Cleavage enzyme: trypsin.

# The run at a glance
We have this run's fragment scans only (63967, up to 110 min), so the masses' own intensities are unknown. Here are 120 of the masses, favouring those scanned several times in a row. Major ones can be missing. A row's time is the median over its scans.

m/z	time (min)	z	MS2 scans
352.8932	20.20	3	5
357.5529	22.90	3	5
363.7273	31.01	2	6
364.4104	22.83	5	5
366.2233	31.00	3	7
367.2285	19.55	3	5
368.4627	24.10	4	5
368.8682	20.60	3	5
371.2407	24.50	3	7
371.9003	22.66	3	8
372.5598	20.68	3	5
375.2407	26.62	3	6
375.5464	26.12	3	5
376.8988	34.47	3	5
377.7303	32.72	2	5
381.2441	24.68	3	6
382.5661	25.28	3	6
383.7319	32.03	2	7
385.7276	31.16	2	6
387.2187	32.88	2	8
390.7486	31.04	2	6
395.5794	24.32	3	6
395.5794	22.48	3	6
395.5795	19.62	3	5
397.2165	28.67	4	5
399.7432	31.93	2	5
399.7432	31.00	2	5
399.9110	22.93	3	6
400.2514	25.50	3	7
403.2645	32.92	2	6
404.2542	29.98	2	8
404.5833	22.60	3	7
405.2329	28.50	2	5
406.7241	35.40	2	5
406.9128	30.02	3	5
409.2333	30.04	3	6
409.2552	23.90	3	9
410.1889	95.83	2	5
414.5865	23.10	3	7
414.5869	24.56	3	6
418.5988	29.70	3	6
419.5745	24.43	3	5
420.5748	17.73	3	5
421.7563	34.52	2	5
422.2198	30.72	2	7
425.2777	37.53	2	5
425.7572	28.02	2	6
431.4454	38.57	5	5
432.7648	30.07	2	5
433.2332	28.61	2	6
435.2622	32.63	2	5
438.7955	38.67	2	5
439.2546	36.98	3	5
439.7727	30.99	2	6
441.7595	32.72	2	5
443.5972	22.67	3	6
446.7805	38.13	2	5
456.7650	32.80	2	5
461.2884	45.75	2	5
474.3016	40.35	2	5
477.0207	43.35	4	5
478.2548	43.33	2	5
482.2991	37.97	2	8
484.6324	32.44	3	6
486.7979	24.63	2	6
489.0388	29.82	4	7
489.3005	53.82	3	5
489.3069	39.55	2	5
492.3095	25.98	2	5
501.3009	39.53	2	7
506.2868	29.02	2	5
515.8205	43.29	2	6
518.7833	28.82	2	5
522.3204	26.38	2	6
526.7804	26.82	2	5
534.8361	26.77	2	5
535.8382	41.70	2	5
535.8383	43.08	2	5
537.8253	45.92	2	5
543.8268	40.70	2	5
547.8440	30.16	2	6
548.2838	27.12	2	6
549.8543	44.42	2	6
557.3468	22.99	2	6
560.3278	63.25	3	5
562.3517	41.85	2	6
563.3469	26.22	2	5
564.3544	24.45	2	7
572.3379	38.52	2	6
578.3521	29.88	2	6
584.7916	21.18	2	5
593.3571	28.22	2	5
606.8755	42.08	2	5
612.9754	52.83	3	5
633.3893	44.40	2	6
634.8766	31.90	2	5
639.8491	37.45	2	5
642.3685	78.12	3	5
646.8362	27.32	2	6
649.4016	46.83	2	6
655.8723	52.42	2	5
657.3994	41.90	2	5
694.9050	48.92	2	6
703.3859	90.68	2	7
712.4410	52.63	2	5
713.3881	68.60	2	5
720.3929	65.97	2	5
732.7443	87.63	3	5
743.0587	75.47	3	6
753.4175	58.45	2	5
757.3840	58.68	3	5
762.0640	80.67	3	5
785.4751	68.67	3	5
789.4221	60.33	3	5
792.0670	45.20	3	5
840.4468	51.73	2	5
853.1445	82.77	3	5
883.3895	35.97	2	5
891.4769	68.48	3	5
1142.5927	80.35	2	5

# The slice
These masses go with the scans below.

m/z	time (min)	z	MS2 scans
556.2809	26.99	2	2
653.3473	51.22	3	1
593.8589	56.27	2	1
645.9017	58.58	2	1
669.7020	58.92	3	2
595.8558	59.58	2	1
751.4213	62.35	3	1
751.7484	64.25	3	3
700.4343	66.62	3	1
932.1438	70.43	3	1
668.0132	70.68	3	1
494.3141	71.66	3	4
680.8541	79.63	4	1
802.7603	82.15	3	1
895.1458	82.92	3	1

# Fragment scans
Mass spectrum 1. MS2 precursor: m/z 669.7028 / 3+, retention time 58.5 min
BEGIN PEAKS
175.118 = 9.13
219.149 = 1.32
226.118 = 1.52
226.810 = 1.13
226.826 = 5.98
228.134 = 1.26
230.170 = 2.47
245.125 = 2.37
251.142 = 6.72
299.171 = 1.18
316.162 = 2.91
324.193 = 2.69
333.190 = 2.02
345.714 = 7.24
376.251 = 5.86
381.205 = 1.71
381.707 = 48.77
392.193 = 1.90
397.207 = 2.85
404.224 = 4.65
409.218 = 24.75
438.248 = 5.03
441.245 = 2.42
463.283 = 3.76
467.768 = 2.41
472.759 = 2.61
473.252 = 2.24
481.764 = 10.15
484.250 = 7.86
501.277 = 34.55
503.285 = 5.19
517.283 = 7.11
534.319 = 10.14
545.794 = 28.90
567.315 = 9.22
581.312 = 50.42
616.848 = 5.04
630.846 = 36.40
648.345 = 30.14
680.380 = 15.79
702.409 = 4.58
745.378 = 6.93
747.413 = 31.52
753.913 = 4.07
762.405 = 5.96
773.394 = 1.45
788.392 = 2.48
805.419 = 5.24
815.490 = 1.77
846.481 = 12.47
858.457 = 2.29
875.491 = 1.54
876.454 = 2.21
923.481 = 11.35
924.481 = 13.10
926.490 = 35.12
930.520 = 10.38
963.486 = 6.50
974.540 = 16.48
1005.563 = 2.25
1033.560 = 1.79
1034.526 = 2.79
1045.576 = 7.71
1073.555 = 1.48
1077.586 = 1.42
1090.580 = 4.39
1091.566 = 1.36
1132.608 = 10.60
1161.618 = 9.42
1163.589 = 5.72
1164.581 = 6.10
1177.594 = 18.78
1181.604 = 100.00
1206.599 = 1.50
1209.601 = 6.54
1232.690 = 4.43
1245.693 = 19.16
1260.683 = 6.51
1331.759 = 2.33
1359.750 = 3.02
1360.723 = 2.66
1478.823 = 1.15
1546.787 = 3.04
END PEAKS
Rank 1: (tmtpro)-RGEDISAGAVVFPAGTR (confidence 0.99)
Fragment matches: y(1) (175.118), internal PAG (226.118), internal GAV (228.134), y(5)(2+) (251.142), internal AGAV (299.171), y(3)-NH3 (316.162), b(3)(2+) (324.193), y(3) (333.190), b(4)(2+) (381.707), y(4) (404.224), b(5)(2+) (438.248), b(6)-H2O(2+) (472.759), b(6)-NH3(2+) (473.252), b(6)(2+) (481.764), y(5)-NH3 (484.250), y(5) (501.277), b(7)(2+) (517.283), b(8)(2+) (545.794), b(9)(2+) (581.312), b(10)(2+) (630.846), y(6) (648.345), b(11)(2+) (680.380), y(15)(2+) (745.378), y(7) (747.413), b(12)(2+) (753.913), b(4) (762.405), y(8) (846.481), b(5)-NH3 (858.457), b(5) (875.491), y(10) (974.540), a(7) (1005.563), b(7) (1033.560), y(11) (1045.576), b(8)-NH3 (1073.555), b(8) (1090.580), y(12) (1132.608), b(9) (1161.618), a(10) (1232.690), y(13) (1245.693), b(10) (1260.683), a(11) (1331.759), b(11) (1359.750), y(14) (1360.723), y(16) (1546.787)

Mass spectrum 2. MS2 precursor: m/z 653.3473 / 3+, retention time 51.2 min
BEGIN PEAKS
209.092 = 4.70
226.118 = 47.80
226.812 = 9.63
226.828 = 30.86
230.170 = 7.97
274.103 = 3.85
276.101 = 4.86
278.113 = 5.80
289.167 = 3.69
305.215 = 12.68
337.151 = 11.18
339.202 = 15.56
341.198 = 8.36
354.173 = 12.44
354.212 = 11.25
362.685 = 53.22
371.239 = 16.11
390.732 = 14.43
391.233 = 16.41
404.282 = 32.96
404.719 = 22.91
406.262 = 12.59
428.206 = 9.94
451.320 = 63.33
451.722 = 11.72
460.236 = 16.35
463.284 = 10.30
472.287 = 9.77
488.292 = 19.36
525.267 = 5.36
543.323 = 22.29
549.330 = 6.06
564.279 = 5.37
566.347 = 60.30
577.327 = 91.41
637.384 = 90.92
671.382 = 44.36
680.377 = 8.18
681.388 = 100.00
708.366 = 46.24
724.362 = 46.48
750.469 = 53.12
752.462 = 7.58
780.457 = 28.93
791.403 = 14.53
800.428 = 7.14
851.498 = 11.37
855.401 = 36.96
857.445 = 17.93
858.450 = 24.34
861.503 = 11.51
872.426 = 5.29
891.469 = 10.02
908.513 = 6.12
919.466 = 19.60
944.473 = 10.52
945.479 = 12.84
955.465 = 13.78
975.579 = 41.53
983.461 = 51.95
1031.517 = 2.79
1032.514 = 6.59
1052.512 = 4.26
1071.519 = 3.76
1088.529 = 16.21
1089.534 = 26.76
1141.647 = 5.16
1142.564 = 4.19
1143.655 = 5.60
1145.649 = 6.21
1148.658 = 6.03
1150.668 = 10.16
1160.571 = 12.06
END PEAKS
Rank 1: (tmtpro)-TGNM(ox)MQPQLADK(tmtpro) (confidence 0.95); alternatively (tmtpro)-TGNMM(ox)QPQLADK(tmtpro) (confidence 0.05)
Same sequence; the site is what is uncertain.
Fragment matches for the first candidate: internal QP (226.118), whole tag (305.215), internal PQL (339.202), b(1) (406.262), y(1) (451.320), b(2) (463.284), y(6)(2+) (488.292), internal PQLAD (525.267), y(7)-H2O(2+) (543.323), a(3) (549.330), y(2) (566.347), b(3) (577.327), y(3) (637.384), b(4) (724.362), y(4) (750.469), b(5)-CH4SO (791.403), b(5) (855.401), y(5)-NH3 (861.503), b(6)-CH4SO (919.466), a(6) (955.465), y(6) (975.579), b(6) (983.461)

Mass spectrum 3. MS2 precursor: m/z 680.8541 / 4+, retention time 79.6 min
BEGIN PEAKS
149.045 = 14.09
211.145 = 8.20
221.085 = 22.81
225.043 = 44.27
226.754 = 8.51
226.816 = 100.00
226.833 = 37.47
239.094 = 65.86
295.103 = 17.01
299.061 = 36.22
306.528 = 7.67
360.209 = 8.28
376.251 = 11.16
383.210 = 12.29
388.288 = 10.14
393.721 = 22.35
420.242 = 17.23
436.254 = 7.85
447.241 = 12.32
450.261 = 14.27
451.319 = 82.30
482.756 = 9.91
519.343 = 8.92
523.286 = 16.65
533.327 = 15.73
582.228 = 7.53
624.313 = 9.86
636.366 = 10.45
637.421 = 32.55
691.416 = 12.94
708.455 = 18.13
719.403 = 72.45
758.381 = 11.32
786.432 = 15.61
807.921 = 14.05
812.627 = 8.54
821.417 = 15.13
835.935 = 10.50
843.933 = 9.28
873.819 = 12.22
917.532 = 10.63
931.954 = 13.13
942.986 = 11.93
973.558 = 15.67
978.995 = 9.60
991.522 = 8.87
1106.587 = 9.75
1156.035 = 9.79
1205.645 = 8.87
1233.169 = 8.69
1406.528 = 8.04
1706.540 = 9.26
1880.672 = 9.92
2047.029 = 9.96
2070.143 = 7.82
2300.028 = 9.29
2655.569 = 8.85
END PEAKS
Rank 1: (tmtpro)-AM(ox)IEAGAAAVHFEDQLASVK(tmtpro) and a potassium ion in place of a proton (+37.956 Da), position not fixed by the fragments (confidence 0.40)
Fragment matches: b(1) (376.251), y(1) (451.319), b(2) (523.286), b(3) (636.366), y(3) (637.421), y(4) (708.455), y(10)(2+) (758.381), y(11)(2+) (807.921), y(15)(2+) (942.986), b(9) (1106.587), b(10) (1205.645)

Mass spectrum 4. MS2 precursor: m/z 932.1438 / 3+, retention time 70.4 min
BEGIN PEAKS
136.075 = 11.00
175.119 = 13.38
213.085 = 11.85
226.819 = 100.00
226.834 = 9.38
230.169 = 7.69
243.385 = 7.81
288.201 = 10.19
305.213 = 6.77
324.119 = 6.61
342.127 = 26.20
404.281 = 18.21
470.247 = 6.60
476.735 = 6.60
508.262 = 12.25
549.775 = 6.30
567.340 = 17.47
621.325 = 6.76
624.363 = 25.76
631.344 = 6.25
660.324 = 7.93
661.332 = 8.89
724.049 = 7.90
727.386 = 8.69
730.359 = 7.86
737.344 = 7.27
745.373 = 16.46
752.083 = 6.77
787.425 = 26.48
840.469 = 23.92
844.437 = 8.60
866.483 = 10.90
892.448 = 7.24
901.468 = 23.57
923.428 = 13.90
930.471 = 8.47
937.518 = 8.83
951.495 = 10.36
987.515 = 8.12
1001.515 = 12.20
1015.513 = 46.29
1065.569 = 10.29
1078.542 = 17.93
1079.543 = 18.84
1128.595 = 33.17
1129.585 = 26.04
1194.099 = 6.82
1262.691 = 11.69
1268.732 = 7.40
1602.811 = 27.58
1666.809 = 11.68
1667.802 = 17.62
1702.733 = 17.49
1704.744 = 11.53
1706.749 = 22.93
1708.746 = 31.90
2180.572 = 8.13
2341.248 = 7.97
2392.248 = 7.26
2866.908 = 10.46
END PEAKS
Rank 1: (tmtpro)-VYGYNNIPDEPVQASLIM(ox)GTHR (confidence 0.99)
Fragment matches: imm. Y (136.075), y(1) (175.119), whole tag (305.213), internal PDE-H2O (324.119), internal PDE (342.127), b(1) (404.281), y(4) (470.247), b(2) (567.340), b(3) (624.363), y(6) (730.359), b(4) (787.425), y(8)-CH4SO (866.483), b(5) (901.468), y(8) (930.471), y(9)-CH4SO (937.518), a(6) (987.515), y(9) (1001.515), b(6) (1015.513), y(10)-CH4SO (1065.569), b(7) (1128.595), y(10) (1129.585), y(15)-CH4SO (1602.811), y(15) (1666.809), y(15) M+1 (1667.802)

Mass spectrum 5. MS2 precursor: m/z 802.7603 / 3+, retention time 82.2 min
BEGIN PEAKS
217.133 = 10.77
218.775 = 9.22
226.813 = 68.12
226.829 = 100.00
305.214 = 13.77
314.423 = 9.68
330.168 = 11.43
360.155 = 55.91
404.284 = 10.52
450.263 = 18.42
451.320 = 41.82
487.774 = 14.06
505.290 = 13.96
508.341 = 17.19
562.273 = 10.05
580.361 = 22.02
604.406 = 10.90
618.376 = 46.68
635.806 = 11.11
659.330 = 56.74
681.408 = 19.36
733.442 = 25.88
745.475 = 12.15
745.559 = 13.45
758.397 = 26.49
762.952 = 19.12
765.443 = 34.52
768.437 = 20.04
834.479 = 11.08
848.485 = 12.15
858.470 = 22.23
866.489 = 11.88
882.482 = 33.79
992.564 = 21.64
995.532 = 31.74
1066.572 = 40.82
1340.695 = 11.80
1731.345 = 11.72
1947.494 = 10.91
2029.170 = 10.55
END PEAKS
Rank 1: (tmtpro)-EALFTEAPFDVNSTEK(tmtpro) (confidence 0.99)
Fragment matches: whole tag (305.214), internal PFD (360.155), y(1) (451.320), b(2) (505.290), y(2) (580.361), b(3) (618.376), y(3) (681.408), b(4) (765.443), y(4) (768.437), b(5)-H2O (848.485), b(5) (866.489), y(5) (882.482), b(6) (995.532), b(7) (1066.572), y(9) (1340.695)

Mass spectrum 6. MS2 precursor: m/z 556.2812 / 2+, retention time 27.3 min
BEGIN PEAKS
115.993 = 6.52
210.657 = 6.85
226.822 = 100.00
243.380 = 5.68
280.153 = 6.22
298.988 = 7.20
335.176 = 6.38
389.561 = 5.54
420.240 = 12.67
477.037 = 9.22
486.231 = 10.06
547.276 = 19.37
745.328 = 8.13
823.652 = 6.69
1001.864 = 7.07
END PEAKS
Rank 1: unidentified

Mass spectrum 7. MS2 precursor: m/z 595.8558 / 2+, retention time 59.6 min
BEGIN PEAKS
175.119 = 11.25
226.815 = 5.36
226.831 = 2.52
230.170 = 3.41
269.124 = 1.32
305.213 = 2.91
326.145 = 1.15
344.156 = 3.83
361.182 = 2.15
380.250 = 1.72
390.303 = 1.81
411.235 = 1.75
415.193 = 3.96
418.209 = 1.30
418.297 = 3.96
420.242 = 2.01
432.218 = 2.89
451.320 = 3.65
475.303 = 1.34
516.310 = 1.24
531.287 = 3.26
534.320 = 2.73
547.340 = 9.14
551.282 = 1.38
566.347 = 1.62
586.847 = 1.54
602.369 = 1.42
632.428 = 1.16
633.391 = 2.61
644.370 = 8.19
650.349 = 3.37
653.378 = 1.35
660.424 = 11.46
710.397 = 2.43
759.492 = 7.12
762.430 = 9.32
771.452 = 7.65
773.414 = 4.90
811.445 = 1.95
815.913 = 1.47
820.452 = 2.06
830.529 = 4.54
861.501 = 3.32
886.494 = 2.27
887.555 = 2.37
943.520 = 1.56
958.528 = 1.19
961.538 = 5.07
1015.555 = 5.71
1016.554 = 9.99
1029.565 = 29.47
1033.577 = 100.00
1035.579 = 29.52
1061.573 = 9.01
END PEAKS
Rank 1: (tmtpro)-LEIVAGER (confidence 0.99)
Fragment matches: y(1) (175.119), whole tag (305.213), y(3)-NH3 (344.156), y(3) (361.182), a(1) (390.303), y(4)-NH3 (415.193), b(1) (418.297), y(4) (432.218), y(5) (531.287), b(2) (547.340), p-H2O(2+) (586.847), a(3) (632.428), y(6) (644.370), b(3) (660.424), b(4) (759.492), y(7) (773.414), b(5) (830.529), b(6) (887.555)

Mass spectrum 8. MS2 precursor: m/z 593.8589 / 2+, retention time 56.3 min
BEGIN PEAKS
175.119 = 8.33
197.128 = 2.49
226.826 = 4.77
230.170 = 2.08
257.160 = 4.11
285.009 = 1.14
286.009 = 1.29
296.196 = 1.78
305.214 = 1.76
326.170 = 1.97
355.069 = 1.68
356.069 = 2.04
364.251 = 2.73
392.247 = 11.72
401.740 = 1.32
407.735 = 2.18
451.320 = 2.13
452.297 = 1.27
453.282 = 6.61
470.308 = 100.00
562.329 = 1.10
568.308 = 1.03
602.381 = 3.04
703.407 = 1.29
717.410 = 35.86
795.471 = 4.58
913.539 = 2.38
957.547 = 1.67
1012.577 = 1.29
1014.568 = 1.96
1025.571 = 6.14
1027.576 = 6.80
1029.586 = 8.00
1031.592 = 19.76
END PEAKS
Rank 1: (tmtpro)-SPLDPVVR (confidence 0.98)
Fragment matches: y(1) (175.119), internal PV (197.128), y(2)-NH3 (257.160), internal PVV (296.196), whole tag (305.214), internal PLD (326.170), a(1) (364.251), b(1) (392.247), y(4)-H2O (452.297), y(4)-NH3 (453.282), y(4) (470.308), y(5)-NH3 (568.308), b(3) (602.381), b(4) (717.410), y(7) (795.471), b(6) (913.539)

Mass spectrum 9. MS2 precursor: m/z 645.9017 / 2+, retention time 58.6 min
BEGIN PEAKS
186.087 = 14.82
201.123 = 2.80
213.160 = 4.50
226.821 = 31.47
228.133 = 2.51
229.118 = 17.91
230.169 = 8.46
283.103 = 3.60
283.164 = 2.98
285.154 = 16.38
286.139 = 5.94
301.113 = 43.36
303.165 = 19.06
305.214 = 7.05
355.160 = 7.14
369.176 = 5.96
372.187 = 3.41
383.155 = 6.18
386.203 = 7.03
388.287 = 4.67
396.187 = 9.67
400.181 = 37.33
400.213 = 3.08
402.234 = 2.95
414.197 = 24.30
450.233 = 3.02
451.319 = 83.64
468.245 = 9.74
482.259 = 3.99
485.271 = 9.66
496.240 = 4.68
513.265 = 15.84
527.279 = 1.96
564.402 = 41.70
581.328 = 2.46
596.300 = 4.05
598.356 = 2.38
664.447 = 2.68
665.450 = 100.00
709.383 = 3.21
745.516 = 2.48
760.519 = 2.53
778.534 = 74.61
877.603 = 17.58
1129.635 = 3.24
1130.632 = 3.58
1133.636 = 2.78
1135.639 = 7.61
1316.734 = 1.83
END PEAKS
Rank 1: (ac)-TQQITLIK(tmtpro) (confidence 0.95)
Fragment matches: whole tag (305.214), a(3) (372.187), b(3)-NH3 (383.155), b(3) (400.181), y(1) (451.319), a(4) (485.271), b(4)-NH3 (496.240), b(4) (513.265), y(2) (564.402), b(5)-H2O (596.300), b(6)-H2O (709.383), y(4)-H2O (760.519), y(4) (778.534)

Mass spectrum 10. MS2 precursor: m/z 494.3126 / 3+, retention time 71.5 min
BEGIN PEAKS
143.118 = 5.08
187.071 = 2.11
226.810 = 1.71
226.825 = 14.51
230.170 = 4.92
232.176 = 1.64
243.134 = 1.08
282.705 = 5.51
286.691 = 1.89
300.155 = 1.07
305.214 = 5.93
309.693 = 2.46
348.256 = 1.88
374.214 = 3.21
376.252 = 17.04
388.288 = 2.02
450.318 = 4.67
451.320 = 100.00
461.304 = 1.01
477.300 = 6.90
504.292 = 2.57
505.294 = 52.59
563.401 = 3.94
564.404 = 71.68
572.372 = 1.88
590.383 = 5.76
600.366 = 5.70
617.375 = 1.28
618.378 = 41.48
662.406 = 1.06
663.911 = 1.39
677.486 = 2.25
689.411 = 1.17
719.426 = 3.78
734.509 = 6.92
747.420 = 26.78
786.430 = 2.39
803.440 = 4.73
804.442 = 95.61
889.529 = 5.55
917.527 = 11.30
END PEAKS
Rank 1: (tmtpro)-AELEGIIK(tmtpro) (confidence 0.99)
Fragment matches: internal EG (187.071), internal EL (243.134), y(2)(2+) (282.705), internal LEG (300.155), whole tag (305.214), a(1) (348.256), b(1) (376.252), y(1) (451.320), a(2) (477.300), b(2) (505.294), y(2) (564.404), a(3) (590.383), b(3)-H2O (600.366), b(3) (618.378), y(3) (677.486), a(4) (719.426), y(4) (734.509), b(4) (747.420), b(5)-H2O (786.430), b(5) (804.442), a(6) (889.529), b(6) (917.527)

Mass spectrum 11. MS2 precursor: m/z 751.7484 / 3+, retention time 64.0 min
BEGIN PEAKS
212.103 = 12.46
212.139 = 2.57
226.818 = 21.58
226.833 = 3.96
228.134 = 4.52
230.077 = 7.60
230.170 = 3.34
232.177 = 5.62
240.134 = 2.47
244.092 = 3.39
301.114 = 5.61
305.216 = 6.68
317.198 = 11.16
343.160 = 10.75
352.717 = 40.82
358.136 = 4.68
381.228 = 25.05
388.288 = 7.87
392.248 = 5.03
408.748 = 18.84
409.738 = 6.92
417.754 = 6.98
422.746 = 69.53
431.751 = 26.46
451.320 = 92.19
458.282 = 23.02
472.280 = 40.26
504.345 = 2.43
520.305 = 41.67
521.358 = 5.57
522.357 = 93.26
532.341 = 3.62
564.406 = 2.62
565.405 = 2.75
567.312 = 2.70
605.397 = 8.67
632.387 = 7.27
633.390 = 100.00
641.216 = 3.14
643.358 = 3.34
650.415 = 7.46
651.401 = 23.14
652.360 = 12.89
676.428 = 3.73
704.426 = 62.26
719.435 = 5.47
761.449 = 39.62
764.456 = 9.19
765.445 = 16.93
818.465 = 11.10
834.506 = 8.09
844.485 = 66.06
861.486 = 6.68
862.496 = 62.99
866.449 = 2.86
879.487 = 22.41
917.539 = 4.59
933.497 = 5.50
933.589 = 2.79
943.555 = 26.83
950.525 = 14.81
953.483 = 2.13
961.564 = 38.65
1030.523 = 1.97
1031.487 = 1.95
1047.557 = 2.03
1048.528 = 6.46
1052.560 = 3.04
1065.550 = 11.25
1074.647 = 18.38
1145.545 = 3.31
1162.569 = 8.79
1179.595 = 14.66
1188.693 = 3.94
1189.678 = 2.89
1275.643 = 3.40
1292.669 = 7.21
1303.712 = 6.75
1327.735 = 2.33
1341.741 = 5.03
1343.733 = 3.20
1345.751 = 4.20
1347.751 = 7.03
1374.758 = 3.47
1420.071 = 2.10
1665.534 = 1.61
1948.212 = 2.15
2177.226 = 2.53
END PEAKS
Rank 1: (tmtpro)-SGALAGTVLNDANNQ(deam)AK(tmtpro) (confidence 0.55); alternatively (tmtpro)-SGALAGTVLNDANN(deam)QAK(tmtpro) (confidence 0.40)
Same sequence; the site is what is uncertain.
Fragment matches for the first candidate: internal LN (228.134), internal ND (230.077), internal NQ(deam) (244.092), internal NDA (301.114), whole tag (305.216), internal LND (343.160), internal NNQ(deam) (358.136), b(1) (392.248), y(1) (451.320), y(2)-H2O (504.345), b(3) (520.305), y(2) (522.357), a(4) (605.397), b(4) (633.390), y(3) (651.401), a(5) (676.428), b(5) (704.426), b(6) (761.449), y(4) (765.445), a(7) (834.506), b(7)-H2O (844.485), b(7) (862.496), y(5) (879.487), y(6)-NH3 (933.497), b(8)-H2O (943.555), y(6) (950.525), b(8) (961.564), y(7)-NH3 (1048.528), y(7) (1065.550), b(9) (1074.647), y(8)-NH3 (1162.569), y(8) (1179.595), b(10) (1188.693), y(9)-NH3 (1275.643), y(9) (1292.669), b(11) (1303.712), b(12) (1374.758)

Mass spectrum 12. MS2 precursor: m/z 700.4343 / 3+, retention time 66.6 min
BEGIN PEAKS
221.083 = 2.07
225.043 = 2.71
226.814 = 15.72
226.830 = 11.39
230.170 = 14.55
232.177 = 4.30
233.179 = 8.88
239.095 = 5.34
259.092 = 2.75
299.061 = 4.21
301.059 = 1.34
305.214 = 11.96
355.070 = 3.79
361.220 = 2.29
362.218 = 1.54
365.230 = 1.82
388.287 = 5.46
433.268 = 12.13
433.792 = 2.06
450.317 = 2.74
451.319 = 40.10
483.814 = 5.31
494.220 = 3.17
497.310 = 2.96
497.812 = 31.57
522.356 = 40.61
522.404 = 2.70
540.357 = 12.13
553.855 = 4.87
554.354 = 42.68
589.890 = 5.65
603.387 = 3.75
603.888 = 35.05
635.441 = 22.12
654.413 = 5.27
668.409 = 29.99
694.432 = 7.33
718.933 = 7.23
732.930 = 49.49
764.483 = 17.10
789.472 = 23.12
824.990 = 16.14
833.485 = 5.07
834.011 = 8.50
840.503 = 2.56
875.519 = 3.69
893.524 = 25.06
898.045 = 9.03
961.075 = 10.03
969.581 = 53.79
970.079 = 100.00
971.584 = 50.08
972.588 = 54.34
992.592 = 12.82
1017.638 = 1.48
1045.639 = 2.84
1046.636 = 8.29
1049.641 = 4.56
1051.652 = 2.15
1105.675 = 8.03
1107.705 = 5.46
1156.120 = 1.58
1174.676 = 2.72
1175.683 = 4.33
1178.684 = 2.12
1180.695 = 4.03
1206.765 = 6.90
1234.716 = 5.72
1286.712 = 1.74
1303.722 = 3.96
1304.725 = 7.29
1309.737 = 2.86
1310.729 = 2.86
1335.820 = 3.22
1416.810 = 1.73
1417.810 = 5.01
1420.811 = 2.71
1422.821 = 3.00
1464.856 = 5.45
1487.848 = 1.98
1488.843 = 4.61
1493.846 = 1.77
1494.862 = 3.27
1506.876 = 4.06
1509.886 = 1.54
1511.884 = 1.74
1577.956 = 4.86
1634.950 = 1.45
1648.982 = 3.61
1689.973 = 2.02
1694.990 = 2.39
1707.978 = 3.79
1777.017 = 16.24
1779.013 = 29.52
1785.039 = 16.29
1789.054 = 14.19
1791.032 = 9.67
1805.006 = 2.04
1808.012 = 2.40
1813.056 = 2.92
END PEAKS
Rank 1: (tmtpro)-QK(tmtpro)ELVEELAK(tmtpro) (confidence 0.99)
Fragment matches: internal EE (259.092), whole tag (305.214), b(1) (433.268), y(1) (451.319), b(3)(2+) (497.812), y(2) (522.356), b(4)(2+) (554.354), b(5)(2+) (603.888), y(3) (635.441), b(6)(2+) (668.409), p-H2O(3+) (694.432), b(7)(2+) (732.930), y(4) (764.483), b(8)(2+) (789.472), b(9)(2+) (824.990), y(9)(2+) (834.011), y(5)-H2O (875.519), y(5) (893.524), y(6) (992.592), y(7) (1105.675), b(4) (1107.705), b(5) (1206.765), y(8) (1234.716), b(6) (1335.820), b(7) (1464.856), b(9) (1648.982)

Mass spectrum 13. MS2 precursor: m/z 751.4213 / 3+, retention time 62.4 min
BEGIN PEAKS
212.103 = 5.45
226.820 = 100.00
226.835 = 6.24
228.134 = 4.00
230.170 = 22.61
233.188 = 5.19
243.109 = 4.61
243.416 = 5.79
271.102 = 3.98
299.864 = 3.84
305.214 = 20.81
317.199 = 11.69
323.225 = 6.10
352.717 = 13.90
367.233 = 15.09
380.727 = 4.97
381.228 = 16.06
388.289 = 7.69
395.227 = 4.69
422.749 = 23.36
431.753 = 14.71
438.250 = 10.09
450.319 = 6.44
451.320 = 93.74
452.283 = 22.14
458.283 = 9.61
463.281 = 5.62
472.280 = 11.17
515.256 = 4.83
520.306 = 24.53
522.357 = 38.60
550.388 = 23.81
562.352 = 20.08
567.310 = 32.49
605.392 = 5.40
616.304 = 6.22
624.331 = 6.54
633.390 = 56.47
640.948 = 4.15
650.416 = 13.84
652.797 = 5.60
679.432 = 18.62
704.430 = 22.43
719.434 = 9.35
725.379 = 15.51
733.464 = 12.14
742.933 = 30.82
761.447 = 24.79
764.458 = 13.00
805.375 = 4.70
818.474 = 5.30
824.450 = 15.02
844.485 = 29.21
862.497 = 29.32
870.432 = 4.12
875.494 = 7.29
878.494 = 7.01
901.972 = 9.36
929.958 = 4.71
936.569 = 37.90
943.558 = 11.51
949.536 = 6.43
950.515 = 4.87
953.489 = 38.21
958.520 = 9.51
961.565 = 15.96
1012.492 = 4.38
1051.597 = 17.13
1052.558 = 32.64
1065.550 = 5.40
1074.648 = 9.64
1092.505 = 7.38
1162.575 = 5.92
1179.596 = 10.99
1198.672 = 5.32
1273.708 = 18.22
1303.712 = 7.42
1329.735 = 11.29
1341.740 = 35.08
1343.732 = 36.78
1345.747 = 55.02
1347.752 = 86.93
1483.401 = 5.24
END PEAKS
Rank 1: (tmtpro)-SGALAGTVLNDANNQAK(tmtpro) (confidence 0.99)
Fragment matches: whole tag (305.214), y(3)-NH3(2+) (317.199), y(1) (451.320), b(3) (520.306), y(2) (522.357), a(4) (605.392), b(4) (633.390), y(3) (650.416), b(5) (704.430), b(6) (761.447), y(4) (764.458), b(7)-H2O (844.485), b(7) (862.497), y(5) (878.494), b(8)-H2O (943.558), y(6) (949.536), b(8) (961.565), b(9) (1074.648), b(11) (1303.712)
Probable second peptide in the scan: (tmtpro)-FDGTVEVK(tmtpro), charge 2, m/z 751.94; its peaks: y(2) (550.388), b(2) (567.310), b(3) (624.331), y(3) (679.432), b(4) (725.379), b(5) (824.450), y(6) (936.569), b(6) (953.489), y(7) (1051.597), b(7) (1052.558)

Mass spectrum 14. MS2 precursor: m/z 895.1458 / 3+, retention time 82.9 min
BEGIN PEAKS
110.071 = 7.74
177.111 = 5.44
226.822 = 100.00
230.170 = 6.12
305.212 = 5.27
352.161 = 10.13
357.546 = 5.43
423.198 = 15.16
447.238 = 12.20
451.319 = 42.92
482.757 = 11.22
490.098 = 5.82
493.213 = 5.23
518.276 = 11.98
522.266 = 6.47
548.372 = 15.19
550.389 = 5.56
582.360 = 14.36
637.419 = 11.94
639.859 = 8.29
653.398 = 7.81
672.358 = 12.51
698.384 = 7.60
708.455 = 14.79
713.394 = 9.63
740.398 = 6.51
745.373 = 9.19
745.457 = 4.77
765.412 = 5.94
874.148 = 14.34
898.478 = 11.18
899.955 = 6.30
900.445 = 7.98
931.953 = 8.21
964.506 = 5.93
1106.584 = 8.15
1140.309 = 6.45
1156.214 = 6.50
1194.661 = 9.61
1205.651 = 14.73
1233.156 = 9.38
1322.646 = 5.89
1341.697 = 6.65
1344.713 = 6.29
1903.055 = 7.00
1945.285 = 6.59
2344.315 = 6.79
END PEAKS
Rank 1: (tmtpro)-AM(ox)IEAGAAAVHFEDQ(deam)LASVK(tmtpro) (confidence 0.90)
Fragment matches: imm. H (110.071), whole tag (305.212), y(1) (451.319), y(2) (550.389), y(3) (637.419), y(4) (708.455), b(4) (765.412), b(15)(2+) (931.953), b(7) (964.506), b(9) (1106.584), y(8) (1194.661), b(10) (1205.651)

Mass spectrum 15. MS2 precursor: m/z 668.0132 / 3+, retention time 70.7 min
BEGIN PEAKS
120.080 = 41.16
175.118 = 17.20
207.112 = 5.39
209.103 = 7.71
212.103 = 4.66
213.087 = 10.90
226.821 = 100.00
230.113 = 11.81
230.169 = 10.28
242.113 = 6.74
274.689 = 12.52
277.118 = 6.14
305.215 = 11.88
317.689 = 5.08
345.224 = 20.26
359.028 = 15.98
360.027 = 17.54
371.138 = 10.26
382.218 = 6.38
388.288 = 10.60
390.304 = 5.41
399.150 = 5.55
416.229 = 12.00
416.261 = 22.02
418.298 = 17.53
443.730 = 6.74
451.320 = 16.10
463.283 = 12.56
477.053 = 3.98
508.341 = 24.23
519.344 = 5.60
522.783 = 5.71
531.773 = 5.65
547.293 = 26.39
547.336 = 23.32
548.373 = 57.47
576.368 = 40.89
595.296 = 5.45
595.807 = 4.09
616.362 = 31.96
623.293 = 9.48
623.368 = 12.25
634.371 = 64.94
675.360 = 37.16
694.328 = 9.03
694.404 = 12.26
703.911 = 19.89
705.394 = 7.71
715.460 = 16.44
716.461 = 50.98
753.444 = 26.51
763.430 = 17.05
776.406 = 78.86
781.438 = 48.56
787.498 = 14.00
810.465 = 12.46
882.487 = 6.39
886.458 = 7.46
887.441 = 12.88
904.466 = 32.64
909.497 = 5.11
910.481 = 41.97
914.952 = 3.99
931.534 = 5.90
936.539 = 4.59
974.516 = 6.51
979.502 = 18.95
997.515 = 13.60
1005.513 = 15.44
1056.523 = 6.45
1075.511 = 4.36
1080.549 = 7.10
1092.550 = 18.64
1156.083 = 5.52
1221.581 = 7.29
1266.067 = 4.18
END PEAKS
Rank 1: (tmtpro)-LESFESTQTQMAGLR (confidence 0.99)
Fragment matches: imm. F (120.080), y(1) (175.118), internal TQ-H2O (212.103), internal TQ (230.113), internal FE (277.118), whole tag (305.215), y(3) (345.224), a(1) (390.304), y(4) (416.261), b(1) (418.298), y(8)-H2O(2+) (443.730), a(2) (519.344), b(2) (547.336), b(3)-H2O (616.362), b(3) (634.371), y(6) (675.360), a(4) (753.444), b(4)-H2O (763.430), y(7) (776.406), b(4) (781.438), a(5) (882.487), y(8)-H2O (886.458), y(8)-NH3 (887.441), y(8) (904.466), b(5) (910.481), b(6)-H2O (979.502), b(6) (997.515), y(9) (1005.513), y(10)-NH3 (1075.511), b(7)-H2O (1080.549), y(10) (1092.550), y(11) (1221.581)

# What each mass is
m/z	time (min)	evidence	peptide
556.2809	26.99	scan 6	unknown
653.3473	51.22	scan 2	(tmtpro)-TGNM(ox)MQPQLADK(tmtpro) (site uncertain)
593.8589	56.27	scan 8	(tmtpro)-SPLDPVVR
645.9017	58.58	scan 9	(ac)-TQQITLIK(tmtpro)
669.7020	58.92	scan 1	(tmtpro)-RGEDISAGAVVFPAGTR
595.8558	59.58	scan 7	(tmtpro)-LEIVAGER
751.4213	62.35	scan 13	(tmtpro)-SGALAGTVLNDANNQAK(tmtpro)
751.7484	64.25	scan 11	(tmtpro)-SGALAGTVLNDANNQ(deam)AK(tmtpro) (site uncertain)
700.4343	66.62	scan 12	(tmtpro)-QK(tmtpro)ELVEELAK(tmtpro)
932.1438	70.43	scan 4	(tmtpro)-VYGYNNIPDEPVQASLIM(ox)GTHR
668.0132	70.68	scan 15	(tmtpro)-LESFESTQTQMAGLR
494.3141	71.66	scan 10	(tmtpro)-AELEGIIK(tmtpro)
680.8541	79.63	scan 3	(tmtpro)-AM(ox)IEAGAAAVHFEDQLASVK(tmtpro) + a potassium ion in place of a proton (+37.956 Da) (site open) (only a guess)
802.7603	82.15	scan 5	(tmtpro)-EALFTEAPFDVNSTEK(tmtpro)
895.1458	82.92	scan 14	(tmtpro)-AM(ox)IEAGAAAVHFEDQ(deam)LASVK(tmtpro)